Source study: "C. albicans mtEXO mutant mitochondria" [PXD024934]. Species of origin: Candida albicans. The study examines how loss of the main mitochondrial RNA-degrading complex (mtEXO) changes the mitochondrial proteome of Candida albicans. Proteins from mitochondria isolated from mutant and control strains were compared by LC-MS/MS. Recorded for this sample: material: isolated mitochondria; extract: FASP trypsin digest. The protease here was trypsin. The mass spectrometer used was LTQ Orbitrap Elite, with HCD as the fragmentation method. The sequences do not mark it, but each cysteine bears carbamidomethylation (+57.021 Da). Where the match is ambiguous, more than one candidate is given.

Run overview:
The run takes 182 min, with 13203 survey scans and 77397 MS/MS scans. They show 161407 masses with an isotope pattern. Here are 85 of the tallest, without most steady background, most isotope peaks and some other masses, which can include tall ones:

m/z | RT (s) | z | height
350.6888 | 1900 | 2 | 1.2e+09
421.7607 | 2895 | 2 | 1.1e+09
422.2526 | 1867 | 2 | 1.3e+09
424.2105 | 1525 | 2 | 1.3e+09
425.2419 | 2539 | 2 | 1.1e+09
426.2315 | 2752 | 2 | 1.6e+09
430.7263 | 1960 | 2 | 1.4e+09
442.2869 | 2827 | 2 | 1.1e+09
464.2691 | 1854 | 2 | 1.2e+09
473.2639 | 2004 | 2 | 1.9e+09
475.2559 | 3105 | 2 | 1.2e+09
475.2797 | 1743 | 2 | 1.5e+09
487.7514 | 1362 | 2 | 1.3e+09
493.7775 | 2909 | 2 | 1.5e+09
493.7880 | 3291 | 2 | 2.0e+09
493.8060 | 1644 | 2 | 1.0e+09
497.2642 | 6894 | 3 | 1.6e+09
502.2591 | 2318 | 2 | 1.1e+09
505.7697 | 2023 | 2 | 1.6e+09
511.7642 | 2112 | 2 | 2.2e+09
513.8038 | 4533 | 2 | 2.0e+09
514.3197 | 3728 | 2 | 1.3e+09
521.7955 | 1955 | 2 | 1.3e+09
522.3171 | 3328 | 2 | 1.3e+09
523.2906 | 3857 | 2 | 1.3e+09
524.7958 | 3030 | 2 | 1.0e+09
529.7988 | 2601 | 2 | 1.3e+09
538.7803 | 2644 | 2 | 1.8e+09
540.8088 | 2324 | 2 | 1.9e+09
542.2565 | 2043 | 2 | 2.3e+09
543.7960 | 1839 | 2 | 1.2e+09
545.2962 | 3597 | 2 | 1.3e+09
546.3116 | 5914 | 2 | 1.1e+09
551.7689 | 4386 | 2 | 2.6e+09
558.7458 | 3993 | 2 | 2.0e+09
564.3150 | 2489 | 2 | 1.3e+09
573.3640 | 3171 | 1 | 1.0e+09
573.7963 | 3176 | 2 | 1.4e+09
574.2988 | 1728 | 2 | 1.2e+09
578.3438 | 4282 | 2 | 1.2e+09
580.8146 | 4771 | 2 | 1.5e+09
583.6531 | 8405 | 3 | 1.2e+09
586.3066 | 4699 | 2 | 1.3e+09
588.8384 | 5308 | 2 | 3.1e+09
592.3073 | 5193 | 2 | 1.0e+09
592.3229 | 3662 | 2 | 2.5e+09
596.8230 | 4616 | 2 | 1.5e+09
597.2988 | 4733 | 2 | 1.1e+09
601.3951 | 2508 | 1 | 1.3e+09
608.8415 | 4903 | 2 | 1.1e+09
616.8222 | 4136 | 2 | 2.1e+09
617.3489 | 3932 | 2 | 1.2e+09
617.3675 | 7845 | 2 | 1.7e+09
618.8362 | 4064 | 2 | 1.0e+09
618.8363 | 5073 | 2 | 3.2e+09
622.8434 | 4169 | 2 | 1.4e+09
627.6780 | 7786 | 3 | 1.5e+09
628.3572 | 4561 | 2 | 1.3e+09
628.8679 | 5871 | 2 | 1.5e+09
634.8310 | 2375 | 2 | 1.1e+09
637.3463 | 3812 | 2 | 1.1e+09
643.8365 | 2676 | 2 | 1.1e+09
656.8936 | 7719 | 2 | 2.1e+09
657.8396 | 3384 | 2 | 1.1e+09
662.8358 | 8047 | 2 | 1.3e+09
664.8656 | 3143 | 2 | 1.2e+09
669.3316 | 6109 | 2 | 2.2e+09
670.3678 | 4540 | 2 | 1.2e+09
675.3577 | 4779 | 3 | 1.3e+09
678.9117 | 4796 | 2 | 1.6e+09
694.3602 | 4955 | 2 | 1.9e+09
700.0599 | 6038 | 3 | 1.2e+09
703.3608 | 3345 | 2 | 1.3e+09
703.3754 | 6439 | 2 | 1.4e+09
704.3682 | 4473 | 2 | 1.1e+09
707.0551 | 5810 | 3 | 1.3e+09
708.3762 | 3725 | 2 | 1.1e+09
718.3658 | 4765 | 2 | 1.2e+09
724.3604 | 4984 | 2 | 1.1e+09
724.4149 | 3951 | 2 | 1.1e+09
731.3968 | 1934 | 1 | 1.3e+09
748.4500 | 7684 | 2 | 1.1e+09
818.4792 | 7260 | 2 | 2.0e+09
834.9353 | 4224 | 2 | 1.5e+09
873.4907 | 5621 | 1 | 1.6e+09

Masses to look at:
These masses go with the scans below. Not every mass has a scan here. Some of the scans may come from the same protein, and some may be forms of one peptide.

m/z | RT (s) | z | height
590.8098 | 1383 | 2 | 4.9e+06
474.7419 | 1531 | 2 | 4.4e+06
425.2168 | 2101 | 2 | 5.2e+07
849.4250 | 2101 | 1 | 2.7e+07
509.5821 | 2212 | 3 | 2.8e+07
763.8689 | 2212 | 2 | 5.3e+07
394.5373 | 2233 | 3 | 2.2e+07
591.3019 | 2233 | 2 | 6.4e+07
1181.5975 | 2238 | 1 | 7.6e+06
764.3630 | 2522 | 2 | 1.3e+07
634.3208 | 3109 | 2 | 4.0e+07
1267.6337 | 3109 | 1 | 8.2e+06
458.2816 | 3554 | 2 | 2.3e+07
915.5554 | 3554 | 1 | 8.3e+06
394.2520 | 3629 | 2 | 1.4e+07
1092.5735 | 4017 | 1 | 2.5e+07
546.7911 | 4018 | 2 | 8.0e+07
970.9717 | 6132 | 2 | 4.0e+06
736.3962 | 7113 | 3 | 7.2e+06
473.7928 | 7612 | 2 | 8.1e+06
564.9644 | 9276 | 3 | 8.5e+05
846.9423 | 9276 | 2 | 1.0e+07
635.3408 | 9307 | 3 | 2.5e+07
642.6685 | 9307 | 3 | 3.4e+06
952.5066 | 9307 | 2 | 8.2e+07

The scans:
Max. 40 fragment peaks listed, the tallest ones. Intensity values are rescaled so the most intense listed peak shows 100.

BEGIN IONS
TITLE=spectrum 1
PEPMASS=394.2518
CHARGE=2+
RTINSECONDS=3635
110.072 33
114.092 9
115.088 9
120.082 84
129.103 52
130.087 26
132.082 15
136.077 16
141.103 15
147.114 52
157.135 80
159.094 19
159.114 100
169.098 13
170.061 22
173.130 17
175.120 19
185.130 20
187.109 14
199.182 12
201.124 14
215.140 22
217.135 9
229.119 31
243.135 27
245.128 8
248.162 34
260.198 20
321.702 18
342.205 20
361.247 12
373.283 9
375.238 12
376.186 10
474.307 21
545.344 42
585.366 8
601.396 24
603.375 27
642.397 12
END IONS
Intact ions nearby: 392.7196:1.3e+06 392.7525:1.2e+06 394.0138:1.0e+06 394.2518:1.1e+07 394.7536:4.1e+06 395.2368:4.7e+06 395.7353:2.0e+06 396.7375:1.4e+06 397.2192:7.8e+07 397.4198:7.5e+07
Leading candidate: ALELITK
Confidence: 0.40
Not ruled out: ALELLTK (confidence 0.20)
Source protein: Doa1p (DOA1, A0A1D8PEM3), if the peptide is right
Fragment assignments, taking the likeliest candidate:
- y1-H2O, 129.103
- y1-NH3, 130.087
- y1, 147.114
- a2, 157.135
- b2, 185.130
- y2, 248.162
- y3, 361.247
- y5-H2O, 585.366
- y5, 603.375

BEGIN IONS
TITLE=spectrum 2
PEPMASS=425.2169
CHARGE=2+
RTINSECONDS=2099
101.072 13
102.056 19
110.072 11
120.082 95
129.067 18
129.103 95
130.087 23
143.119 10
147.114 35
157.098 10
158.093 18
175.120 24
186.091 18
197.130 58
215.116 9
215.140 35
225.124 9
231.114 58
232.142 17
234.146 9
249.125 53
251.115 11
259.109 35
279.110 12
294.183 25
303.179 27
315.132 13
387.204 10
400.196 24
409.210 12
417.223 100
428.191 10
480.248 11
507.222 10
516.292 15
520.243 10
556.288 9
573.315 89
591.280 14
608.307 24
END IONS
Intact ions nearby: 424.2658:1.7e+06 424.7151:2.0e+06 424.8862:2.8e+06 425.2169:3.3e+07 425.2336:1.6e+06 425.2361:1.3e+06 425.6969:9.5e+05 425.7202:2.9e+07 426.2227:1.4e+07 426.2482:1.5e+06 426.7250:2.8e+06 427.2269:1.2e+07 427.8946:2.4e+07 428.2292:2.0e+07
Leading candidate: EFGVNAGR
Confidence: 0.99
Source protein: Mitochondrial 37S ribosomal protein MRP21 (MRP21, Q5A1Z1)
Fragment assignments:
- int AG-CO, 101.072
- a1, 102.056
- immonium F, 120.082
- int AG, 129.067
- int GV-CO, 129.103
- int GV, 157.098
- y1-NH3, 158.093
- y1, 175.120
- y2-NH3, 215.116
- y2, 232.142
- a2, 249.125
- b2-H2O, 259.109
- y3, 303.179
- y4-NH3, 400.196
- y4, 417.223
- y5, 516.292
- y6-NH3, 556.288
- y6, 573.315

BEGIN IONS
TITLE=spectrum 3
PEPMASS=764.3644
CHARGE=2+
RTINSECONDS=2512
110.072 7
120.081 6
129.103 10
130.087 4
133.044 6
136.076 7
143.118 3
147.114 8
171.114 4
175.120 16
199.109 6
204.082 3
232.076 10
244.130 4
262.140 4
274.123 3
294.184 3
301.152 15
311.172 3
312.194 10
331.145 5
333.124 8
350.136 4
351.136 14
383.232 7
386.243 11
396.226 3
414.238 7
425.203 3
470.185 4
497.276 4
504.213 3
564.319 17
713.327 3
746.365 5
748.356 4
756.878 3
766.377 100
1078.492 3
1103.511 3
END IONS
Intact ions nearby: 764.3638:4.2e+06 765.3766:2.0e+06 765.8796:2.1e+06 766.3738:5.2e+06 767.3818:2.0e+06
Leading candidate: ERPQSN[+0.9840]SFGVYDK
Confidence: 0.60
Not ruled out: ERPQ[+0.9840]SNSFGVYDK (confidence 0.15)
Source protein: Mitochondrial 37S ribosomal protein MRP21 (MRP21, Q5A1Z1), if the peptide is right
Fragment assignments, taking the likeliest candidate:
- immonium F, 120.081
- y1-H2O, 129.103
- y1-NH3, 130.087
- immonium Y, 136.076
- y1, 147.114
- y2-H2O, 244.130
- y2, 262.140
- y3, 425.203
- b6, 713.327
- b10, 1103.511

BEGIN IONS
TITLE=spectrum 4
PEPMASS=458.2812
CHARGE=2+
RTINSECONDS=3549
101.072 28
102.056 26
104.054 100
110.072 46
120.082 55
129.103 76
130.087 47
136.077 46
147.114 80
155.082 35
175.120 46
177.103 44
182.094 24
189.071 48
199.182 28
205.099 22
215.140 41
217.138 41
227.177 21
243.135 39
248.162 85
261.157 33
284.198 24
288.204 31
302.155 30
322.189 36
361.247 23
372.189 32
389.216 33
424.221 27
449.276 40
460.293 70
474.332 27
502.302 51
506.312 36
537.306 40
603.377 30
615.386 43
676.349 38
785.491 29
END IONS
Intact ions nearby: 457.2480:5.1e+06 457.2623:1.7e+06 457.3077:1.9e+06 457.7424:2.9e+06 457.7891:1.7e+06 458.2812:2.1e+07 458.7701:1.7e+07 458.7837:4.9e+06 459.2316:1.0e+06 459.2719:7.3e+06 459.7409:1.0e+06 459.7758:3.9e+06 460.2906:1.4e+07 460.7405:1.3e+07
Leading candidate: QALELITK
Confidence: 0.99
Source protein: Doa1p (DOA1, A0A1D8PEM3)
Fragment assignments:
- a1, 101.072
- immonium E, 102.056
- y1-H2O, 129.103
- y1-NH3, 130.087
- y1, 147.114
- b2-H2O, 182.094
- y2, 248.162
- y3, 361.247
- b4-H2O, 424.221
- prec-H2O++, 449.276
- y4, 474.332
- b5-H2O, 537.306
- y5, 603.377
Further peaks fit a co-eluting peptide: MGLLIQNK/2 at m/z 458.77, with b2 189.071, y2 261.157, b3 302.155, y3 389.216, y4 502.302, y5 615.386, y7 785.491

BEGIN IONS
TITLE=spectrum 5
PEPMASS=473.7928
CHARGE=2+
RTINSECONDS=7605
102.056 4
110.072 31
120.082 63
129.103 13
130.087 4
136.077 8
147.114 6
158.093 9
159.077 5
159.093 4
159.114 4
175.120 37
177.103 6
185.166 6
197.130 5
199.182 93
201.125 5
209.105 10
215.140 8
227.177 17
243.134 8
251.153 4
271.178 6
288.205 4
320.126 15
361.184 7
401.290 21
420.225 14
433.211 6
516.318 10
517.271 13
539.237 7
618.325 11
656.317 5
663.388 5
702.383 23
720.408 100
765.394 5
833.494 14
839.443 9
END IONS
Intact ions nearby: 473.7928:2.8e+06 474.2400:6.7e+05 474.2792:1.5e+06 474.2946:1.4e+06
Leading candidate: LIGFDLLR
Confidence: 0.99
Source protein: Doa1p (DOA1, A0A1D8PEM3)
Fragment assignments:
- immonium F, 120.082
- y1-NH3, 158.093
- y1, 175.120
- a2, 199.182
- b2, 227.177
- y2-NH3, 271.178
- y2, 288.205
- int GFD, 320.126
- y3, 401.290
- int IGFD, 433.211
- y4, 516.318
- y5, 663.388
- y6, 720.408
- y7, 833.494

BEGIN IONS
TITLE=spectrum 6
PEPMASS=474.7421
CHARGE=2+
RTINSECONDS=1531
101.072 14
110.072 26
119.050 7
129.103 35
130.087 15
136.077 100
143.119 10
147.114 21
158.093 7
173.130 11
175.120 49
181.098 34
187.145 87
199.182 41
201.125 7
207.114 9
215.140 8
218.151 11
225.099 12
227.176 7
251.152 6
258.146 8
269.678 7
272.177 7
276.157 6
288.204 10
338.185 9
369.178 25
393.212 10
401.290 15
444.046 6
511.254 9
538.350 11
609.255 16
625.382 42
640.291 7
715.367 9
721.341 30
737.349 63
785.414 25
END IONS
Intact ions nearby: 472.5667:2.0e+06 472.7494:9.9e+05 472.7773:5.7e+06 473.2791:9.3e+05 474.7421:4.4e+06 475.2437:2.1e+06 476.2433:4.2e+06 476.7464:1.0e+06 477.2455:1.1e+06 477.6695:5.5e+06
Leading candidate: YCSHIIR
Confidence: 0.99
Source protein: Doa1p (DOA1, A0A1D8PEM3)
Fragment assignments:
- immonium H, 110.072
- immonium Y, 136.077
- y1-NH3, 158.093
- y1, 175.120
- y4++, 269.678
- y2, 288.204
- int SHI, 338.185
- y6++, 393.212
- y3, 401.290
- y4, 538.350
- y5, 625.382
- y6, 785.414

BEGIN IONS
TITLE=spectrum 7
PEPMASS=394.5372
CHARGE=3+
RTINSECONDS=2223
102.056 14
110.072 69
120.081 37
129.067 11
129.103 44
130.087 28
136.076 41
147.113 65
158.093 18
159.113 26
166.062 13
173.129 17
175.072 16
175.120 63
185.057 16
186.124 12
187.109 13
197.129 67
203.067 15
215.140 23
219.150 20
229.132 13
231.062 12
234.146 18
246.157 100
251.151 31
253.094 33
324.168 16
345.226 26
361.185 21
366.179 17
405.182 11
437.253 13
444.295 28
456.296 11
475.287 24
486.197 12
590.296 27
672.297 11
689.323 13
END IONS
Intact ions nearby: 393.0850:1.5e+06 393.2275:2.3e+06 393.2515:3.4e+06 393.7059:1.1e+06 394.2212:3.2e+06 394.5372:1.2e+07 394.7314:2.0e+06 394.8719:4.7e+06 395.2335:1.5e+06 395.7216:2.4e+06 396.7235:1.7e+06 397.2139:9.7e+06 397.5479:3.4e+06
Leading candidate: ELLHDVNDAR
Confidence: 0.90
Source protein: Mitochondrial 37S ribosomal protein MRP21 (MRP21, Q5A1Z1)
Fragment assignments:
- a1, 102.056
- immonium H, 110.072
- y1-NH3, 158.093
- y1, 175.120
- a2, 215.140
- y2-NH3, 229.132
- y2, 246.157
- y3, 361.185
- int LHD, 366.179
- y7-NH3++, 405.182
- b5-H2O, 590.296
- y6-NH3, 672.297
- y6, 689.323

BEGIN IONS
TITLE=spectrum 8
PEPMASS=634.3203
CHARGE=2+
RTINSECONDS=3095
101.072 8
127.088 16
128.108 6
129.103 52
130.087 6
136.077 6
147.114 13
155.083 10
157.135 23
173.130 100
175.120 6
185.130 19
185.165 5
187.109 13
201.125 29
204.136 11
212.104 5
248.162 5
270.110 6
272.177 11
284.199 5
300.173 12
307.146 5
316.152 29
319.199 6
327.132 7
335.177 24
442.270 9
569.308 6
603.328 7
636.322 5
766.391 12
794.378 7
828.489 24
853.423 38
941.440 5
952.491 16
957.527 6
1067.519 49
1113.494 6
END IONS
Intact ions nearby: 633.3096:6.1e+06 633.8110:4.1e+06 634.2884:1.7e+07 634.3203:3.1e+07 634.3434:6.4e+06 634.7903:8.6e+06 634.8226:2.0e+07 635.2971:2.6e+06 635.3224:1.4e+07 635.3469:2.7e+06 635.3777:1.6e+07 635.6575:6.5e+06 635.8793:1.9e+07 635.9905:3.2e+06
Leading candidate: TVDVSYNNISR
Confidence: 0.99
Source protein: Mitochondrial 37S ribosomal protein MRP21 (MRP21, Q5A1Z1)
Fragment assignments:
- immonium Y, 136.077
- a2, 173.130
- y1, 175.120
- int VS, 187.109
- b2, 201.125
- b3, 316.152
- y5, 603.328
- y6, 766.391
- y7, 853.423
- y8, 952.491
- y9, 1067.519

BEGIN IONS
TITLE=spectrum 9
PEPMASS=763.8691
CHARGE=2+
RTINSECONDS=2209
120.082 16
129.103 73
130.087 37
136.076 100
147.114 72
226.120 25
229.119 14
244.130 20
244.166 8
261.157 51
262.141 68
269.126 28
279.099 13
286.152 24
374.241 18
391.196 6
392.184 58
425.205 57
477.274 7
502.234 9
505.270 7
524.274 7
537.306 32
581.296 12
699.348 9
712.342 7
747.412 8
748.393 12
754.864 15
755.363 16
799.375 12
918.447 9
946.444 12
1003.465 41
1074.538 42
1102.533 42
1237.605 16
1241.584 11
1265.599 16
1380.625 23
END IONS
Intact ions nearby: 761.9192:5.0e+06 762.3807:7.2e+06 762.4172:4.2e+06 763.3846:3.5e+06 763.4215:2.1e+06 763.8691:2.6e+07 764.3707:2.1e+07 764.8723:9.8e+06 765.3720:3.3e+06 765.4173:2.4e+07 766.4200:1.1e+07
Leading candidate: ERPQSNSFGVYDK
Confidence: 0.99
Source protein: Mitochondrial 37S ribosomal protein MRP21 (MRP21, Q5A1Z1)
Fragment assignments:
- immonium F, 120.082
- y1-H2O, 129.103
- y1-NH3, 130.087
- immonium Y, 136.076
- y1, 147.114
- int PQ, 226.120
- y2-H2O, 244.130
- y2, 262.141
- b2-NH3, 269.126
- int YD, 279.099
- b2, 286.152
- y3, 425.205
- b9++, 502.234
- y4, 524.274
- y5, 581.296
- y12++, 699.348
- b6, 712.342
- prec-H2O++, 754.864
- prec-NH3++, 755.363
- b7, 799.375
- a8, 918.447
- b8, 946.444
- b9, 1003.465
- a10, 1074.538
- b10, 1102.533
- a11, 1237.605
- y11, 1241.584
- b11, 1265.599
- b12, 1380.625

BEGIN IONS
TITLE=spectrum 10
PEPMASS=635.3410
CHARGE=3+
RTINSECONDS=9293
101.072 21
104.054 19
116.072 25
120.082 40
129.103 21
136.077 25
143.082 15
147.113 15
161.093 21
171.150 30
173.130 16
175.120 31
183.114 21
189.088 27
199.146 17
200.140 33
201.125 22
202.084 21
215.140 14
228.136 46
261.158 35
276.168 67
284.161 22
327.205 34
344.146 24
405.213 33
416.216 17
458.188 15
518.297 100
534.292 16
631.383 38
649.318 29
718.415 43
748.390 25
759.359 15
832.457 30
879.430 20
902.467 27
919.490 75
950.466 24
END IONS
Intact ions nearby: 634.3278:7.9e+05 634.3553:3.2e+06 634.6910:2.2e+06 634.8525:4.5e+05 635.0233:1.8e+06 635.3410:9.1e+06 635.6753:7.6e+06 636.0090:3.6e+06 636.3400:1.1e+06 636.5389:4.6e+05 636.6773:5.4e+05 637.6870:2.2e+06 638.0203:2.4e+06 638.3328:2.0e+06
Leading candidate: STLNIDDLLSNSILETR
Confidence: 0.99
Source protein: Mitochondrial 37S ribosomal protein MRP21 (MRP21, Q5A1Z1)
Fragment assignments:
- a2, 161.093
- int LS-CO, 173.130
- y1, 175.120
- int LS-H2O, 183.114
- b2, 189.088
- int LN-CO, 200.140
- int LS, 201.125
- int SN, 202.084
- int TL, 215.140
- int LN, 228.136
- y2, 276.168
- b3-H2O, 284.161
- int IDD, 344.146
- y3, 405.213
- b4, 416.216
- int NIDD, 458.188
- y4, 518.297
- y5, 631.383
- y6, 718.415
- b7, 759.359
- y7, 832.457
- y8-NH3, 902.467
- y8, 919.490
Further peaks fit a co-eluting peptide: VVQVPTTLLAMVDSSVGGK/3 at m/z 634.36, with y1 147.113, b2 199.146, y3 261.158, b3 327.205, y6 534.292, y7 649.318, y8 748.390, y9 879.430, y10 950.466

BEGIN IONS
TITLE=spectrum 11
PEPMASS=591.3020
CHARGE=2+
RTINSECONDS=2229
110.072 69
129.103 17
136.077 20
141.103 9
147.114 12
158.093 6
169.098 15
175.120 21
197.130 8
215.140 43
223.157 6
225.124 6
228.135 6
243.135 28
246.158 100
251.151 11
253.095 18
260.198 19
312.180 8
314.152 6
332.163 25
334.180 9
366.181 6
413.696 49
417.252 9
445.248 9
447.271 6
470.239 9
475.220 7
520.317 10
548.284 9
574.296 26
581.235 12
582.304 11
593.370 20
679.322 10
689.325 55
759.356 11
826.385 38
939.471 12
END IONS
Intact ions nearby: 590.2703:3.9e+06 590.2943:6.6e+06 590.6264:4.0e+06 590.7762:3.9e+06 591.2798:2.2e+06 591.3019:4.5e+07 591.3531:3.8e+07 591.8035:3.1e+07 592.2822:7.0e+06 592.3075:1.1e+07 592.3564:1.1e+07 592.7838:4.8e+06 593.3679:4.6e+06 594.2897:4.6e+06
The same neutral mass as scan 7, at another charge and at about the same time. The peaks in common include scan 7's y1, y2 and y6.
Leading candidate: ELLHDVNDAR
Confidence: 0.99
Source protein: Mitochondrial 37S ribosomal protein MRP21 (MRP21, Q5A1Z1)
Fragment assignments:
- immonium H, 110.072
- y1-NH3, 158.093
- y1, 175.120
- a2, 215.140
- int LH-CO, 223.157
- b2-H2O, 225.124
- b2, 243.135
- y2, 246.158
- int LH, 251.151
- int HD, 253.095
- int LHD, 366.181
- y7++, 413.696
- y8++, 470.239
- y5, 574.296
- y6, 689.325
- y7, 826.385
- y8, 939.471

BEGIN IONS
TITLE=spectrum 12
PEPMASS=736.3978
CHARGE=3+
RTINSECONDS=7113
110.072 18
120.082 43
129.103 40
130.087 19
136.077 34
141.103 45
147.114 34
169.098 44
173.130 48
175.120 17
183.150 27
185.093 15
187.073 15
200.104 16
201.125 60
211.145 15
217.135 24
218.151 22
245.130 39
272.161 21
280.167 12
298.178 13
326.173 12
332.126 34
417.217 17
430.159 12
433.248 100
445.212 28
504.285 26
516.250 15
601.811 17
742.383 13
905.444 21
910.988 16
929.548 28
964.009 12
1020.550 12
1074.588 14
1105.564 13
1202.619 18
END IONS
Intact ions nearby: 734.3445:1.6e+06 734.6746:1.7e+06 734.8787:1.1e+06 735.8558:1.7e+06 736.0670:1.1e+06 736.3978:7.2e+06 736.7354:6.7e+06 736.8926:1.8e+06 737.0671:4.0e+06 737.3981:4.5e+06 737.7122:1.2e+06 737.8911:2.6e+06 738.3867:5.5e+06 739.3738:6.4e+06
Leading candidate: APLSLLQGHSEPVEGVIFDAK
Confidence: 0.60
Source protein: Ribosome biogenesis protein YTM1 (YTM1, Q5APF0), if the peptide is right
Fragment assignments:
- immonium H, 110.072
- immonium F, 120.082
- y1-H2O, 129.103
- y1-NH3, 130.087
- a2, 141.103
- y1, 147.114
- b2, 169.098
- y2-NH3, 201.125
- y2, 218.151
- int PLS-H2O, 280.167
- int PLS, 298.178
- int EPV, 326.173
- y17-H2O++, 910.988
- y10, 1074.588

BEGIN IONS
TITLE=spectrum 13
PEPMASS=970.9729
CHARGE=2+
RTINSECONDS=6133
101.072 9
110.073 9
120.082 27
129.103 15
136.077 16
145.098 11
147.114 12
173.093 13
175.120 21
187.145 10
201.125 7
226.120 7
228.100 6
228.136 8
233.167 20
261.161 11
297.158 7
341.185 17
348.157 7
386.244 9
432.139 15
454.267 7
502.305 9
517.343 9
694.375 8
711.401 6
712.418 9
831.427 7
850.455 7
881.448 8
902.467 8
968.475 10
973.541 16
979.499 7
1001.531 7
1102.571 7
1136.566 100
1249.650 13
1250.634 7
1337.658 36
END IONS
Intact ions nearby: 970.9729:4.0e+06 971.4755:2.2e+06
Leading candidate: FLSDNDLPASYTDEVVR
Confidence: 0.90
Source protein: Doa1p (DOA1, A0A1D8PEM3)
Fragment assignments:
- immonium F, 120.082
- immonium Y, 136.077
- y1, 175.120
- int LS, 201.125
- a2, 233.167
- b2, 261.161
- int SDND, 432.139
- y4, 502.305
- y7, 881.448
- y8, 968.475
- y10, 1136.566
- y11, 1249.650

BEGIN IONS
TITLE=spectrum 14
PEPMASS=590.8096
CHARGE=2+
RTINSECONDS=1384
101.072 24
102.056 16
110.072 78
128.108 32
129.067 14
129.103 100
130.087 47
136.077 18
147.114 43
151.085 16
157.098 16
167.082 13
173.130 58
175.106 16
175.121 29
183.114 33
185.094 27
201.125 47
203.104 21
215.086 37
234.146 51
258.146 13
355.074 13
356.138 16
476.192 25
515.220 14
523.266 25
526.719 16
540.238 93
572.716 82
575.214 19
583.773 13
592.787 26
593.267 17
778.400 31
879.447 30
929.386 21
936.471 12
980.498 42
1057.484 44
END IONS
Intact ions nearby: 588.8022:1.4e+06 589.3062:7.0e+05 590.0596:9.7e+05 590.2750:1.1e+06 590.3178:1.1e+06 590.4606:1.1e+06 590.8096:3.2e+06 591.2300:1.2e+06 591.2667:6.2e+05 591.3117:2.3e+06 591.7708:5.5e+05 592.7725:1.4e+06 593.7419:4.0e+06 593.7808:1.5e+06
Leading candidate: VTTTSDQTISK
Confidence: 0.99
Source protein: Ribosome biogenesis protein YTM1 (YTM1, Q5APF0)
Fragment assignments:
- immonium Q, 101.072
- y1-H2O, 129.103
- y1-NH3, 130.087
- y1, 147.114
- a2, 173.130
- b2-H2O, 183.114
- b2, 201.125
- y2, 234.146
- y7, 778.400
- y8, 879.447
- y9, 980.498

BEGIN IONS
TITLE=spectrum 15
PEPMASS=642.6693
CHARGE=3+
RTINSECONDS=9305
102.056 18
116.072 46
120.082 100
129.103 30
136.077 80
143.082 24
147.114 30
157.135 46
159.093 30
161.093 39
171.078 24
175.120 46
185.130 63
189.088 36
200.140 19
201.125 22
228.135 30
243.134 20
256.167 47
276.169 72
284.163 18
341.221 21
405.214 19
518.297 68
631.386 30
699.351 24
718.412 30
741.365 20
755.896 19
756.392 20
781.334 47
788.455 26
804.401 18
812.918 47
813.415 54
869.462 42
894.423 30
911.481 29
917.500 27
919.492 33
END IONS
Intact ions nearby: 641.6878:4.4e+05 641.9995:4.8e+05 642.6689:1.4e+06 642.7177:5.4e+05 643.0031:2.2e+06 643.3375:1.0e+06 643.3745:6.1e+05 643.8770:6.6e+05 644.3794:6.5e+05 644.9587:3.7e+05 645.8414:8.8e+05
Compared with scan 10, the neutral mass is about 21.98 Da heavier. Shared peaks include that scan's b2, y1, y2, y3, y4, y5, y6 and y8. Moved by the same mass: that scan's b7 to 781.334.
Leading candidate: STLNIDDLLSNSILETR + a sodium ion in place of a proton (+21.982 Da) (site open)
Confidence: 0.90
Source protein: Mitochondrial 37S ribosomal protein MRP21 (MRP21, Q5A1Z1)
Fragment assignments:
- immonium E, 102.056
- a2, 161.093
- b2-H2O, 171.078
- y1, 175.120
- b2, 189.088
- int LN-CO, 200.140
- int LS, 201.125
- int LN, 228.135
- int LE, 243.134
- y2, 276.169
- b3-H2O, 284.163
- int LNI, 341.221
- y3, 405.214
- y4, 518.297
- y5, 631.386
- y12++, 699.351
- y6, 718.412
- y13++, 755.896
- y13++ iso1, 756.392
- b7, 781.334
- y14-NH3++, 804.401
- y14++, 812.918
- y14++ iso1, 813.415
- y15++, 869.462
- b8, 894.423
- y8, 919.492

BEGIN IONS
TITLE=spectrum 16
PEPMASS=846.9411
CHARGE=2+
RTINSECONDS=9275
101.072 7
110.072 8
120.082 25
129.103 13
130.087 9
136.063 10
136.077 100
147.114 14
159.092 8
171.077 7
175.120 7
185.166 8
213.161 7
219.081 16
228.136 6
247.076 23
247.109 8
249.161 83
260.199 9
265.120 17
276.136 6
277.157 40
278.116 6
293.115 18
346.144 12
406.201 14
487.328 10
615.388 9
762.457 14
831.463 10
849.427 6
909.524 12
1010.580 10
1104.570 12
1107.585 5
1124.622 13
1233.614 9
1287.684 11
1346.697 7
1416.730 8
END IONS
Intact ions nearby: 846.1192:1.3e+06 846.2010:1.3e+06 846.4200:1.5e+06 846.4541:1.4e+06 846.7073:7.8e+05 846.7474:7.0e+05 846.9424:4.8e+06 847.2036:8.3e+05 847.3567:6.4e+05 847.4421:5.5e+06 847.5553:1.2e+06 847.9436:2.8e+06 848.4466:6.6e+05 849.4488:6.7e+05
Leading candidate: LYEYNTFFQNLLK
Confidence: 0.99
Source protein: Doa1p (DOA1, A0A1D8PEM3)
Fragment assignments:
- immonium Q, 101.072
- immonium F, 120.082
- y1-H2O, 129.103
- y1-NH3, 130.087
- immonium Y, 136.077
- y1, 147.114
- int NL, 228.136
- a2, 249.161
- y2, 260.199
- int YE-CO, 265.120
- int FQ, 276.136
- b2, 277.157
- int YN, 278.116
- int YE, 293.115
- b3, 406.201
- y4, 487.328
- y5, 615.388
- y6, 762.457
- y7, 909.524
- y8, 1010.580
- y9-NH3, 1107.585
- y9, 1124.622
- y10, 1287.684
- y11, 1416.730

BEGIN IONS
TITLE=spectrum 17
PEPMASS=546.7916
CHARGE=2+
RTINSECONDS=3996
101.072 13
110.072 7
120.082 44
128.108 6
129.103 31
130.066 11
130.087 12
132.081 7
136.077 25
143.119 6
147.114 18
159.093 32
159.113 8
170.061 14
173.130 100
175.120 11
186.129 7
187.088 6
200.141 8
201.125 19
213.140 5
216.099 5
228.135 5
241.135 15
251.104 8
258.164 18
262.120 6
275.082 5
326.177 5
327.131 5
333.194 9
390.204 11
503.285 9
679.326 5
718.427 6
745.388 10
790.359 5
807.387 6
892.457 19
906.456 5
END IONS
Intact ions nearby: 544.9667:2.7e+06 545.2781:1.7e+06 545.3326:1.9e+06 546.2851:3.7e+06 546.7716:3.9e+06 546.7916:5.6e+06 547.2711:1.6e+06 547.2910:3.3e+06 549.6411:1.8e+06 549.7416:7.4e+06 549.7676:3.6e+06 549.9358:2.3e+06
Leading candidate: SIFNQLNEK
Confidence: 0.99
Source protein: Mitochondrial 37S ribosomal protein MRP21 (MRP21, Q5A1Z1)
Fragment assignments:
- immonium Q, 101.072
- immonium F, 120.082
- y1-H2O, 129.103
- y1-NH3, 130.087
- y1, 147.114
- a2, 173.130
- int LN-CO, 200.141
- b2, 201.125
- int LN, 228.135
- int FN, 262.120
- y3, 390.204
- y4, 503.285
- y6, 745.388
- y7, 892.457

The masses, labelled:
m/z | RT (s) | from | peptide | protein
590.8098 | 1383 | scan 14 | VTTTSDQTISK | YTM1
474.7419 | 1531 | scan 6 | YCSHIIR | DOA1
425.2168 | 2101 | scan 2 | EFGVNAGR | MRP21
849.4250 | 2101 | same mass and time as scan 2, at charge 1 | EFGVNAGR | MRP21
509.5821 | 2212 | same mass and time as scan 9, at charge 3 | ERPQSNSFGVYDK | MRP21
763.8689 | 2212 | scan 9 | ERPQSNSFGVYDK | MRP21
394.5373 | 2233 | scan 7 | ELLHDVNDAR | MRP21
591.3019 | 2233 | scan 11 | ELLHDVNDAR | MRP21
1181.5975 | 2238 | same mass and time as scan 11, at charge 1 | ELLHDVNDAR | MRP21
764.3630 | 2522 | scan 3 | ERPQSN[+0.9840]SFGVYDK (uncertain) | MRP21, if the peptide is right
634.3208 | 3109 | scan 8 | TVDVSYNNISR | MRP21
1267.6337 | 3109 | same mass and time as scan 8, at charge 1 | TVDVSYNNISR | MRP21
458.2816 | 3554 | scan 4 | QALELITK | DOA1
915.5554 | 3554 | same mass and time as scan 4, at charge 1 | QALELITK | DOA1
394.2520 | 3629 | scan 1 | ALELITK (only a guess) | DOA1, if the peptide is right
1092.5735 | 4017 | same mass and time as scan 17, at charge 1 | SIFNQLNEK | MRP21
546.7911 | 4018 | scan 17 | SIFNQLNEK | MRP21
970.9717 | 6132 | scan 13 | FLSDNDLPASYTDEVVR | DOA1
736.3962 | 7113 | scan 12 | APLSLLQGHSEPVEGVIFDAK (uncertain) | YTM1, if the peptide is right
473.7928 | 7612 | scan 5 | LIGFDLLR | DOA1
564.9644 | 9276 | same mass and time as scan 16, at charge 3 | LYEYNTFFQNLLK | DOA1
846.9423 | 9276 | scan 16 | LYEYNTFFQNLLK | DOA1
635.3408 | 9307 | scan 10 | STLNIDDLLSNSILETR | MRP21
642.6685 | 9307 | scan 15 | STLNIDDLLSNSILETR + a sodium ion in place of a proton (+21.982 Da) (site open) | MRP21
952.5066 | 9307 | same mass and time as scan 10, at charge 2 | STLNIDDLLSNSILETR | MRP21

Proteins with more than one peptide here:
- Scans 2, 7, 8, 9, 10, 11, 15 and 17: 6 peptides of Mitochondrial 37S ribosomal protein MRP21 (MRP21, Q5A1Z1). These scans cover residues 45-53, 64-93, 113-131 and 180-189 of its 193 residues. Scan 3 may belong here too.
- Scans 4, 5, 6, 13 and 16: 5 peptides of Doa1p (DOA1, A0A1D8PEM3). These scans cover residues 415-431, 532-546, 554-561 and 631-643 of its 761 residues. Scan 1 may belong here too.